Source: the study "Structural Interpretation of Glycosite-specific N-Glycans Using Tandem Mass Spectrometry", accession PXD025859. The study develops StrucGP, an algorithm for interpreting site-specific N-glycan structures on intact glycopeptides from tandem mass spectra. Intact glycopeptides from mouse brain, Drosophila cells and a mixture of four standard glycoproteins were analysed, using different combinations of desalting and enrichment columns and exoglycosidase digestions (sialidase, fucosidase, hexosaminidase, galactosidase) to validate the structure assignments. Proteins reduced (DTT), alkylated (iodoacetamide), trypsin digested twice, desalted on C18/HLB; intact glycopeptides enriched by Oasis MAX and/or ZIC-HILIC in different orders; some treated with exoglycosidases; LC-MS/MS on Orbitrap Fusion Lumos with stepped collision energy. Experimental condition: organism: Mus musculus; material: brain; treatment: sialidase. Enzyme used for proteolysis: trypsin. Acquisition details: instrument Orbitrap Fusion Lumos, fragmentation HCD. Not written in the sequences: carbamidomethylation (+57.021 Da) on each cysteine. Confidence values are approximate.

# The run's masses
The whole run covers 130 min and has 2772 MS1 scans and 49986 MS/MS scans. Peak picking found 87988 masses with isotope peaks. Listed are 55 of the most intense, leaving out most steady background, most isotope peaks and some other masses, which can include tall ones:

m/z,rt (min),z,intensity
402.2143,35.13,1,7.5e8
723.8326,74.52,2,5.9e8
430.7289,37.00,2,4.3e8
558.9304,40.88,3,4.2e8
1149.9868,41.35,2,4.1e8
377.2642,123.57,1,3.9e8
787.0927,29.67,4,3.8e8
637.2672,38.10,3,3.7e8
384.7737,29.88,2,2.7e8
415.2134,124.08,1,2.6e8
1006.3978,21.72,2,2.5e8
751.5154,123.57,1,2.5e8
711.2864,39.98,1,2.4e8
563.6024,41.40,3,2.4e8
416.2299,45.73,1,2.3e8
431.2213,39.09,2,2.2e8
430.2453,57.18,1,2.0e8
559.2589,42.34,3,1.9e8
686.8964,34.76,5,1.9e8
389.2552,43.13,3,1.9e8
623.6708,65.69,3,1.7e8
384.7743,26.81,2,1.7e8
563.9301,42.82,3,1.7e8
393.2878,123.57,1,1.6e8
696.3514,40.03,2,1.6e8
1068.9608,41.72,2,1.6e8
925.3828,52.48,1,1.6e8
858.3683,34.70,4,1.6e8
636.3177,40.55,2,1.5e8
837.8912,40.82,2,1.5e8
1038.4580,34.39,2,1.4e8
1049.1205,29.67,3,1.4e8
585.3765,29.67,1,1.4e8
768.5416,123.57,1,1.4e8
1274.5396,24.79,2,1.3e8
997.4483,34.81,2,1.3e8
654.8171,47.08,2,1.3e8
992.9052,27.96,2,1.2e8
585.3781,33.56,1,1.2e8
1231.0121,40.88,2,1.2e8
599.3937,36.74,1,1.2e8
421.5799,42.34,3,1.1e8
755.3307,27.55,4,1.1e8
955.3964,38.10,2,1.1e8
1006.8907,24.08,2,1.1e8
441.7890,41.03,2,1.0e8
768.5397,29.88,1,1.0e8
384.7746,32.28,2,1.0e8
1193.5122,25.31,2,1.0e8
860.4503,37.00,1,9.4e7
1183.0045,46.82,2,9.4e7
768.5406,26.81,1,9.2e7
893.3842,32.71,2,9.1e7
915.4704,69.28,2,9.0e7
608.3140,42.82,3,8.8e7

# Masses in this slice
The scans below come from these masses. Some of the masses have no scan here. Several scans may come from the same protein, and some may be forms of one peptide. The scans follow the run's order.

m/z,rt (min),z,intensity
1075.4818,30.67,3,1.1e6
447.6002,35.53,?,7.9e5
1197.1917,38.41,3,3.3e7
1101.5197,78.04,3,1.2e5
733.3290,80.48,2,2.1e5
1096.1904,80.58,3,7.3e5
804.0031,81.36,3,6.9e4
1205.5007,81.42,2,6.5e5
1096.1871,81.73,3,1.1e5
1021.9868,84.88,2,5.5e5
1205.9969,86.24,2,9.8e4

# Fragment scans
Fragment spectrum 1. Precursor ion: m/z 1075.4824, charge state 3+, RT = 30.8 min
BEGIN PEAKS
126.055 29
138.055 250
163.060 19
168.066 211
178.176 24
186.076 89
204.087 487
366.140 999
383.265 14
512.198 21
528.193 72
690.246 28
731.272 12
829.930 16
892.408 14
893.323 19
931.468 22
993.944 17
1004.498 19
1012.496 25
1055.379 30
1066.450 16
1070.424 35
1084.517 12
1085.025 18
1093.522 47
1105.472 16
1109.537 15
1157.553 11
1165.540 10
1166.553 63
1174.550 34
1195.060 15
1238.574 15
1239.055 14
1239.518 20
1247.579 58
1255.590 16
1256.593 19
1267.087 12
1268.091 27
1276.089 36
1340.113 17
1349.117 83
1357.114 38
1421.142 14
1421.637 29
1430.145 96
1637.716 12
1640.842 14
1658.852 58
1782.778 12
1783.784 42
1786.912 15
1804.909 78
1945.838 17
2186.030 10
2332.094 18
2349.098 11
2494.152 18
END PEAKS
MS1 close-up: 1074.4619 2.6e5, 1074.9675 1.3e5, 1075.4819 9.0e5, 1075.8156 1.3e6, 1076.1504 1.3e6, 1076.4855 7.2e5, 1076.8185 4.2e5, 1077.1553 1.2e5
Sequence: no confident match

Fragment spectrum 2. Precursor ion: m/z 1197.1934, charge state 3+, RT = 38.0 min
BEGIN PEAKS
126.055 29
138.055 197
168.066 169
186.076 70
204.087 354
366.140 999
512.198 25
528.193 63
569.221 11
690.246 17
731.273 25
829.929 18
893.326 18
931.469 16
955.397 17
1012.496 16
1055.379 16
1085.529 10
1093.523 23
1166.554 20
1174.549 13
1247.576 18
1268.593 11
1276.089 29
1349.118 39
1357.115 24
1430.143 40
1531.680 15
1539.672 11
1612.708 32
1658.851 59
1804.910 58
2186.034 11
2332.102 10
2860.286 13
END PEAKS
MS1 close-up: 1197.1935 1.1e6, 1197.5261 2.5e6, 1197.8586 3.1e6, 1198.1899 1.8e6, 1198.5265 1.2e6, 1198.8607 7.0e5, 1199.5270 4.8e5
Sequence: unassigned

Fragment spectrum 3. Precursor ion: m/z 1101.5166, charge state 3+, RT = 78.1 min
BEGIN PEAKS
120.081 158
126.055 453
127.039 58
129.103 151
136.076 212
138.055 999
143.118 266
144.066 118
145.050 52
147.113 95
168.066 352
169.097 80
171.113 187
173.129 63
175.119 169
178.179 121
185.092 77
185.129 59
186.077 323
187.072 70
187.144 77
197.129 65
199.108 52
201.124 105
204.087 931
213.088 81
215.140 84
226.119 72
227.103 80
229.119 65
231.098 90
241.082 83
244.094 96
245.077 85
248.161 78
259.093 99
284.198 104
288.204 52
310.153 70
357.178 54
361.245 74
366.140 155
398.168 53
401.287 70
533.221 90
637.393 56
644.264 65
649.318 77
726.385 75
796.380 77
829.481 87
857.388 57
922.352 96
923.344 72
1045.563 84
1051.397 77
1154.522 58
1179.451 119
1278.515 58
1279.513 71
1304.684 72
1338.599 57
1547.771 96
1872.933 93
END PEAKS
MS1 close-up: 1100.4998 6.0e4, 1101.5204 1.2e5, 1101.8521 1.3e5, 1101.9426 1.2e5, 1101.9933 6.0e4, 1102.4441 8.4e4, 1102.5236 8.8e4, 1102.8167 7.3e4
Sequence: AVLASM(+15.99)DNENMHTPDIGGQ(+0.98)GTTSEAIQ(+0.98)DIIR
ID confidence: 80%
Could also be: something else (prob. 20%)
Explained peaks: y1+ +R at 175.12 | y2+ +I at 288.20 | y3+ +I at 401.29 | y7+ at 829.48 | y9+ +SE at 1045.56 | y12+ +GTT at 1304.68 | y15+ +GGQ(+0.98) at 1547.77 | y18+ +PDI at 1872.93 | b2+ +AV at 171.11 | b3+ +L at 284.20 | a2+ at 143.12

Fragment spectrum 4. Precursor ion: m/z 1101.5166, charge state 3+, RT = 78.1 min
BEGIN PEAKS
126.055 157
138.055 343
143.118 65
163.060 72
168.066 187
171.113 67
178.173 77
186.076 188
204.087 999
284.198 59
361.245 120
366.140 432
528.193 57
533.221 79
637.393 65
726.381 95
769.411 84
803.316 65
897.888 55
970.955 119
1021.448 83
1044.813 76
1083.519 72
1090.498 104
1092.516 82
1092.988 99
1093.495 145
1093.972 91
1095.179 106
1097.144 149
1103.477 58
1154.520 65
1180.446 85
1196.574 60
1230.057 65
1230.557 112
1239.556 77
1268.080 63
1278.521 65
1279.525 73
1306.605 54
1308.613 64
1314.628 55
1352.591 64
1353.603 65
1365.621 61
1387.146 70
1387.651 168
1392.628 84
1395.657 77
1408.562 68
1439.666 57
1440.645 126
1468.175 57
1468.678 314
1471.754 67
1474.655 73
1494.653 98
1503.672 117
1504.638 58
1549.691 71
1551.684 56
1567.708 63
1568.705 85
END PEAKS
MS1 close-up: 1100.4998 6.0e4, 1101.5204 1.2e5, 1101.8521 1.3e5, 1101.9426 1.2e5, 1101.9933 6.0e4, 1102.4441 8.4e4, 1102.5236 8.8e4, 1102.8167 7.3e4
Sequence: unidentified

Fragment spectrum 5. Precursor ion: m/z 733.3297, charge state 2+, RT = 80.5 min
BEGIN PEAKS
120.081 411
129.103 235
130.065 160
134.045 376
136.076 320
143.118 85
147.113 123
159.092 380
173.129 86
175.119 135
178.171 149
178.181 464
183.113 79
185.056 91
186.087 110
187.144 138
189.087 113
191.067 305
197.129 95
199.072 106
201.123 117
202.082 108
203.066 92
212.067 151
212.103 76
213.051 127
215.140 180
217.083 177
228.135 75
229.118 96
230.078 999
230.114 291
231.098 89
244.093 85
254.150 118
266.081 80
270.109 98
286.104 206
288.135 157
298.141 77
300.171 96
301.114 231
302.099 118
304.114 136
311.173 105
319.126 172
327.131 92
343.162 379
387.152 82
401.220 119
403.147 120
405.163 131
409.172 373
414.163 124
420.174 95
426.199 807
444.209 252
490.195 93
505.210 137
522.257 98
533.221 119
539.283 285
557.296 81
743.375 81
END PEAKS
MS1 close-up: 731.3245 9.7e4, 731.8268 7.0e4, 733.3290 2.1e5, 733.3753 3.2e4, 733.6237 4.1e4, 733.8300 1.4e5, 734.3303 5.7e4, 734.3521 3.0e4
Sequence: DNLTLWTSDTQGD
ID confidence: 99%
Explained peaks: y1+ +D at 134.05 | y2+ +G at 191.07 | y3+ +Q at 319.13 | y4+ +T at 420.17 | b2+ +DN at 230.08 | b3+ +L at 343.16 | b4+ +T at 444.21 | b5+ +L at 557.30 | b6+ +W at 743.38 | y3-H2O+ at 301.11 | y3-NH3+ at 302.10 | y4-NH3+ at 403.15 | b2-H2O+ at 212.07 | b2-NH3+ at 213.05 | b4-H2O+ at 426.20 | b5-H2O+ at 539.28 | a2+ at 202.08 | int. SD-H2O at 185.06 | int. QG at 186.09 | int. LT-CO at 187.14 | int. TS at 189.09 | int. LT-H2O at 197.13 | int. DT-H2O at 199.07 | int. SD at 203.07 | int. TQ-H2O at 212.10 | int. LT at 215.14 | int. DT at 217.08 | int. NL at 228.14 | int. TQ at 230.11 | int. TSD-H2O at 286.10 | int. WT at 288.14 | int. LW at 300.17 | int. TSD at 304.11 | int. TLW at 401.22 | int. TSDT at 405.16 | int. WTSD at 490.20 | imm(W) at 159.09

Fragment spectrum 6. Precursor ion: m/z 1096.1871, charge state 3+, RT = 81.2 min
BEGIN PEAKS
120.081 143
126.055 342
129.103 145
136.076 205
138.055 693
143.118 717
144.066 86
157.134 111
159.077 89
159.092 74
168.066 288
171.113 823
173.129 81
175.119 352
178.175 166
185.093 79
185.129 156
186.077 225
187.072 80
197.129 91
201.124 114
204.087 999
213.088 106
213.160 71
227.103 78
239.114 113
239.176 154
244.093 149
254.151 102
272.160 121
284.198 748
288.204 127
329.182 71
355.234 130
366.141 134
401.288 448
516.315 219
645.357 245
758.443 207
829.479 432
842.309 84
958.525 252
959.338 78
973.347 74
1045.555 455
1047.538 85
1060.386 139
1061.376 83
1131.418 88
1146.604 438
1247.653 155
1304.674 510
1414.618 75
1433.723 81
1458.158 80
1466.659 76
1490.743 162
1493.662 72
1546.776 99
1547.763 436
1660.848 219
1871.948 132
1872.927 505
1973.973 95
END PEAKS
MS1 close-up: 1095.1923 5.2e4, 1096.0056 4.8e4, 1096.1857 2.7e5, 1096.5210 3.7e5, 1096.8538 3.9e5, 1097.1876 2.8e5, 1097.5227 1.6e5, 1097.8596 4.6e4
Sequence: AVLASMDNENMHTPDIGGQ(+0.98)GTTSEAIQ(+0.98)DIIR
ID confidence: 98%
Explained peaks: y1+ +R at 175.12 | y2+ +I at 288.20 | y3+ +I at 401.29 | y4+ +D at 516.32 | y5+ +Q(+0.98) at 645.36 | y6+ +I at 758.44 | y7+ +A at 829.48 | y8+ +E at 958.53 | y9+ +S at 1045.56 | y10+ +T at 1146.60 | y11+ +T at 1247.65 | y12+ +G at 1304.67 | y13+ +Q(+0.98) at 1433.72 | y14+ +G at 1490.74 | y15+ +G at 1547.76 | y16+ +I at 1660.85 | y18+ +PD at 1872.93 | y19+ +T at 1973.97 | y27++ at 1466.66 | b2+ +AV at 171.11 | b3+ +L at 284.20 | b4+ +A at 355.23 | b13+ at 1414.62 | b14-H2O+ at 1493.66 | a2+ at 143.12 | int. LA-CO at 157.13 | int. AS at 159.08 | int. PD-CO at 185.09 | int. LA at 185.13 | int. GQ(+0.98) at 187.07 | int. PD at 213.09 | int. VL at 213.16 | int. HT at 239.11 | int. NE at 244.09 | int. LAS-H2O at 254.15 | int. LAS at 272.16

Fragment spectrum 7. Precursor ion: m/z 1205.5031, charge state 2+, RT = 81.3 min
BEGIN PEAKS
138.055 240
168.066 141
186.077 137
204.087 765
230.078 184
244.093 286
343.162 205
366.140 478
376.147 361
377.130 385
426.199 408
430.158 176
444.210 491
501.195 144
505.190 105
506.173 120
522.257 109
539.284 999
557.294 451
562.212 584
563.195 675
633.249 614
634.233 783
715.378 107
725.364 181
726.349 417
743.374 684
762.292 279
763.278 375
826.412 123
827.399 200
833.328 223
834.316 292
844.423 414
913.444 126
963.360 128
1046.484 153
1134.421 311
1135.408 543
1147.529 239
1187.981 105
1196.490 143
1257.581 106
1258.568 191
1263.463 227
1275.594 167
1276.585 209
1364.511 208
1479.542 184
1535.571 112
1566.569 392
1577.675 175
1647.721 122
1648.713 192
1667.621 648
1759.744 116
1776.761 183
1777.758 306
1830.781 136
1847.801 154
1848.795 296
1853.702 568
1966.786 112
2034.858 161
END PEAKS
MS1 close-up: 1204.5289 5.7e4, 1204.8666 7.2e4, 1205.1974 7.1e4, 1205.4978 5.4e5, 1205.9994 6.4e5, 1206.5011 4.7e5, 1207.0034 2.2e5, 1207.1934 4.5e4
Relative to scan 5, the neutral mass is about 944.35 Da heavier. Recurring here: scan 5's b2+, b3+, b4+, b5+ and b6+. Moved by the same mass: that scan's y2+ to 1135.41 (y12+ here), y3+ to 1263.46 (y13+ here), y4+ to 1364.51 (y14+ here).
Sequence: DNLTLWTSDTQGDEAEAGEGGEN(+0.98)
ID confidence: 98%
Explained peaks: y4+ at 377.13 | y5+ +E at 506.17 | y6+ +G at 563.20 | y7+ +A at 634.23 | y8+ +E at 763.28 | y9+ +A at 834.32 | y10+ +E at 963.36 | y12+ +GD at 1135.41 | y13+ +Q at 1263.46 | y14+ +T at 1364.51 | y15+ +D at 1479.54 | y16+ +S at 1566.57 | y17+ +T at 1667.62 | y18+ +W at 1853.70 | y19+ +L at 1966.79 | b2+ +DN at 230.08 | b3+ +L at 343.16 | b4+ +T at 444.21 | b5+ +L at 557.29 | b6+ +W at 743.37 | b7+ +T at 844.42 | b9+ +SD at 1046.48 | b10+ +T at 1147.53 | b11+ +Q at 1275.59 | b15+ at 1647.72 | b16+ +E at 1776.76 | b17+ +A at 1847.80 | b4-H2O+ at 426.20 | b5-H2O+ at 539.28 | b6-H2O+ at 725.36 | b6-NH3+ at 726.35 | b7-H2O+ at 826.41 | b7-NH3+ at 827.40 | b8-H2O+ at 913.44 | b11-H2O+ at 1257.58 | b11-NH3+ at 1258.57 | b16-NH3+ at 1759.74 | b17-NH3+ at 1830.78 | a6+ at 715.38 | prec-H2O++ at 1196.49 | int. GEG at 244.09 | int. QGDE at 430.16 | b15+ 13C at 1648.71 | b16+ 13C at 1777.76 | b17+ 13C at 1848.80

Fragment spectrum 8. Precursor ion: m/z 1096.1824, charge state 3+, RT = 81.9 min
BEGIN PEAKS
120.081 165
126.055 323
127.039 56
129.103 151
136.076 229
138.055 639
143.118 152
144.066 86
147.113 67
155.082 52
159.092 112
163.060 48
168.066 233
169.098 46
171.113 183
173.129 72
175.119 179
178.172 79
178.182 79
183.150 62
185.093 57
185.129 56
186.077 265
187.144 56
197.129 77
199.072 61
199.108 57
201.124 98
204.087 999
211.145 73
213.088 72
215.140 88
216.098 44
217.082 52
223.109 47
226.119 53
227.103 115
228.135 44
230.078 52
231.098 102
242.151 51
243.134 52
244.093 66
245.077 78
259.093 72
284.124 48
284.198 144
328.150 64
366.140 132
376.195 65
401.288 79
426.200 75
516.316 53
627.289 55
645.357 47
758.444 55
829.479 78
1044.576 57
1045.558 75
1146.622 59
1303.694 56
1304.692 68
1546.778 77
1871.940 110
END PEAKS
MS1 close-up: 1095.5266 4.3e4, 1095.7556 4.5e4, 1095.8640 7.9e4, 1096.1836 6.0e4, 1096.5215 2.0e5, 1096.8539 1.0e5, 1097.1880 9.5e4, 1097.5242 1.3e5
Sequence: AVLASMDNEN(+0.98)MHTPDIGGQGTTSEAIQ(+0.98)DIIR
ID confidence: 40%
Could also be: AVLASMDN(+0.98)ENMHTPDIGGQGTTSEAIQ(+0.98)DIIR (prob. 40%); something else (prob. 20%)
Localization is not certain.
Explained peaks (best match): y1+ +R at 175.12 | y3+ +II at 401.29 | y4+ +D at 516.32 | y5+ +Q(+0.98) at 645.36 | y6+ +I at 758.44 | y7+ +A at 829.48 | y9+ +SE at 1045.56 | y15+ at 1546.78 | y18+ +PDI at 1871.94 | b2+ +AV at 171.11 | b3+ +L at 284.20 | a2+ at 143.12

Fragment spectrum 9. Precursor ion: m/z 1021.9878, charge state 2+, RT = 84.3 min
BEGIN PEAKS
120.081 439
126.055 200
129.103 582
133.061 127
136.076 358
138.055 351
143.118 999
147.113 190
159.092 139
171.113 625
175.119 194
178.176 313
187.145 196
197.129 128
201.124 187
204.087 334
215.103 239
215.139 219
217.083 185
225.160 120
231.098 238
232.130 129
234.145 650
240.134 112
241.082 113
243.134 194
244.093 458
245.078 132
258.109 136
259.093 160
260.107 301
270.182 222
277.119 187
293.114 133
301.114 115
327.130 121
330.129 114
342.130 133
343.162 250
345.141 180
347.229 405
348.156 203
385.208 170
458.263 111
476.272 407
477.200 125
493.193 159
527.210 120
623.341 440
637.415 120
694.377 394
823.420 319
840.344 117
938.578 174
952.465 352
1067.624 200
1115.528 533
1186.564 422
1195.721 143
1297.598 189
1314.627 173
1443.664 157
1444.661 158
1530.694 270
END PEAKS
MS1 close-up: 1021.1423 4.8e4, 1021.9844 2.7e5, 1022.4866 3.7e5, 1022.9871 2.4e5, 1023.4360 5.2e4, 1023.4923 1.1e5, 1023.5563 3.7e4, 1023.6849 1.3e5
Sequence: GIVDQSQ(+0.98)QAYQ(+0.98)EAFEISK
ID confidence: 98%
Explained peaks: y1+ +K at 147.11 | y2+ +S at 234.15 | y3+ +I at 347.23 | y4+ +E at 476.27 | y5+ +F at 623.34 | y6+ +A at 694.38 | y7+ +E at 823.42 | y8+ +Q(+0.98) at 952.47 | y9+ +Y at 1115.53 | y10+ +A at 1186.56 | y11+ +Q at 1314.63 | y12+ +Q(+0.98) at 1443.66 | y13+ +S at 1530.69 | b2+ +GI at 171.11 | b3+ +V at 270.18 | b4+ +D at 385.21 | y1-H2O+ at 129.10 | y4-H2O+ at 458.26 | y11-NH3+ at 1297.60 | a2+ at 143.12 | int. IS at 201.12 | int. VD at 215.10 | int. EI-CO at 215.14 | int. SQ(+0.98) at 217.08 | int. Q(+0.98)E-CO at 231.10 | int. Q(+0.98)E-H2O at 241.08 | int. EI at 243.13 | int. DQ at 244.09 | int. Q(+0.98)Q at 258.11 | int. Q(+0.98)E at 259.09 | int. FE at 277.12 | int. YQ(+0.98) at 293.11 | int. QSQ(+0.98)-H2O at 327.13 | int. Q(+0.98)EA at 330.13 | int. VDQ at 343.16 | int. QSQ(+0.98) at 345.14 | int. EAF at 348.16 | int. Q(+0.98)EAF at 477.20 | int. AYQ(+0.98)E at 493.19 | imm(F) at 120.08 | imm(Y) at 136.08 | y12+ 13C at 1444.66

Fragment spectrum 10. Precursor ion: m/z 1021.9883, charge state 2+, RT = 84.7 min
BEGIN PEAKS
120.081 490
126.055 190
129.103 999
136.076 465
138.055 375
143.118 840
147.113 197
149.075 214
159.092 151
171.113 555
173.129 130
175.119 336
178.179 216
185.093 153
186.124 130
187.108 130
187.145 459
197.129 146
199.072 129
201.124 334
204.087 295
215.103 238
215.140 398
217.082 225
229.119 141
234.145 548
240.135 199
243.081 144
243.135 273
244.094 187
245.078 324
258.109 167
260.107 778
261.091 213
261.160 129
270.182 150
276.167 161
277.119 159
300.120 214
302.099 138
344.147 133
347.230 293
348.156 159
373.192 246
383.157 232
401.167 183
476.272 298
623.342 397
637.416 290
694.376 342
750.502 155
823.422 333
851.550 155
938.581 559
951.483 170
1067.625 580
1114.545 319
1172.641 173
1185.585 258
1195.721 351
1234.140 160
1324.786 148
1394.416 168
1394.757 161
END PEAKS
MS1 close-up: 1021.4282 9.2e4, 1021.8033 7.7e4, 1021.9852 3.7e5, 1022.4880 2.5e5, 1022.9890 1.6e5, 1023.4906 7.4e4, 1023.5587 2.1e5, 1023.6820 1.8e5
Sequence: GIVDQ(+0.98)SQ(+0.98)QAYQEAFEISK
ID confidence: 40%
Could also be: GIVDQ(+0.98)SQQ(+0.98)AYQEAFEISK (prob. 35%); GIVDQSQ(+0.98)Q(+0.98)AYQEAFEISK (prob. 15%); GIVDQ(+0.98)SQQAYQEAFEISK as its M+1 isotope (prob. 5%)
Explained peaks (best match): y1+ +K at 147.11 | y2+ +S at 234.15 | y3+ +I at 347.23 | y4+ +E at 476.27 | y5+ +F at 623.34 | y6+ +A at 694.38 | y7+ +E at 823.42 | y8+ +Q at 951.48 | y9+ +Y at 1114.55 | y10+ +A at 1185.59 | b2+ +GI at 171.11 | b3+ +V at 270.18 | y1-H2O+ at 129.10 | a2+ at 143.12 | int. VDQ(+0.98) at 344.15 | int. EAF at 348.16 | imm(F) at 120.08 | imm(Y) at 136.08

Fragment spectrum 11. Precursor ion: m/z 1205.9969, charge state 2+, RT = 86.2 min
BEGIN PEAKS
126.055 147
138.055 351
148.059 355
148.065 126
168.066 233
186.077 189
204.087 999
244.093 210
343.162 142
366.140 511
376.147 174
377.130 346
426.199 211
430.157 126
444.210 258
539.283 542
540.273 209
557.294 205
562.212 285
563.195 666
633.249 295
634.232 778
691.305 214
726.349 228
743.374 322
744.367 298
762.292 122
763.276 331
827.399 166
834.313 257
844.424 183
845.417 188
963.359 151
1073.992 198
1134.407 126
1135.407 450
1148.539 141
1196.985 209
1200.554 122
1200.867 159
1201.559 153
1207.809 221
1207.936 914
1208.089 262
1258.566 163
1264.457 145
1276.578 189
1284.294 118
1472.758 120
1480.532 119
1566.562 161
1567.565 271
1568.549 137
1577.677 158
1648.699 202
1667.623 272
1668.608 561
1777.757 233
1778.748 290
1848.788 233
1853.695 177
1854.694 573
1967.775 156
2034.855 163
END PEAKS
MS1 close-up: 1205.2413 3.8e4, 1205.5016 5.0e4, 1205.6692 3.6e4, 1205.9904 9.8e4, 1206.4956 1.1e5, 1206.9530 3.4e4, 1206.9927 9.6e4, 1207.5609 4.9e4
Against scan 7, the neutral mass is about 0.99 Da heavier. The peaks in common include that scan's b7+, y4+, y6+, y7+, y8+, y9+, y10+ and y12+. Shifted by that mass: that scan's b11+ to 1276.58, b15+ to 1648.70, b16+ to 1777.76, b17+ to 1848.79, y13+ to 1264.46.
Sequence: DNLTLWTSDTQ(+0.98)GDEAEAGEGGEN(+0.98)
ID confidence: 98%
Explained peaks: y4+ at 377.13 | y6+ +GE at 563.20 | y7+ +A at 634.23 | y8+ +E at 763.28 | y9+ +A at 834.31 | y10+ +E at 963.36 | y12+ +GD at 1135.41 | y13+ +Q(+0.98) at 1264.46 | y15+ +DT at 1480.53 | y16+ +S at 1567.57 | y17+ +T at 1668.61 | y18+ +W at 1854.69 | y19+ +L at 1967.78 | b3+ +DNL at 343.16 | b4+ +T at 444.21 | b5+ +L at 557.29 | b6+ +W at 743.37 | b7+ +T at 844.42 | b11+ at 1276.58 | b14+ +GDE at 1577.68 | b15+ +A at 1648.70 | b16+ +E at 1777.76 | b17+ +A at 1848.79 | b19+ +GE at 2034.86 | b4-H2O+ at 426.20 | b5-H2O+ at 539.28 | b5-NH3+ at 540.27 | b6-NH3+ at 726.35 | b7-NH3+ at 827.40 | b11-H2O+ at 1258.57 | prec-H2O++ at 1196.99 | int. GEG at 244.09 | b16+ 13C at 1778.75

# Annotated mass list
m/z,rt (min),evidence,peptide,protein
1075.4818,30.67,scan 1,unknown,-
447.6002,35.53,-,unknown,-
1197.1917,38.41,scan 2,unknown,-
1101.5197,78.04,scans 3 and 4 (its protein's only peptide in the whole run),AVLASM(+15.99)DNENMHTPDIGGQ(+0.98)GTTSEAIQ(+0.98)DIIR (uncertain),"IDH3G, if the peptide is right (rests on one peptide)"
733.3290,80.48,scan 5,DNLTLWTSDTQGD,Ywhaz
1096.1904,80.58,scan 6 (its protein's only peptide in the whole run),AVLASMDNENMHTPDIGGQ(+0.98)GTTSEAIQ(+0.98)DIIR,IDH3G (rests on one peptide)
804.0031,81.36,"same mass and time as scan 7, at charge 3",DNLTLWTSDTQGDEAEAGEGGEN(+0.98),Ywhaz
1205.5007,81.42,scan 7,DNLTLWTSDTQGDEAEAGEGGEN(+0.98),Ywhaz
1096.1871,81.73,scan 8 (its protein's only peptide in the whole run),AVLASMDNEN(+0.98)MHTPDIGGQGTTSEAIQ(+0.98)DIIR (only a guess),"IDH3G, if the peptide is right (rests on one peptide)"
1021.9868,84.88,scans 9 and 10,GIVDQSQ(+0.98)QAYQ(+0.98)EAFEISK,Ywhaz
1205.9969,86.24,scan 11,DNLTLWTSDTQ(+0.98)GDEAEAGEGGEN(+0.98),Ywhaz

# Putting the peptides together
- Scans 5, 7, 9, 10 and 11: 3 peptides of 14-3-3 protein zeta/delta (Ywhaz, P63101). These scans cover residues 140-157 and 223-245 of its 245 residues.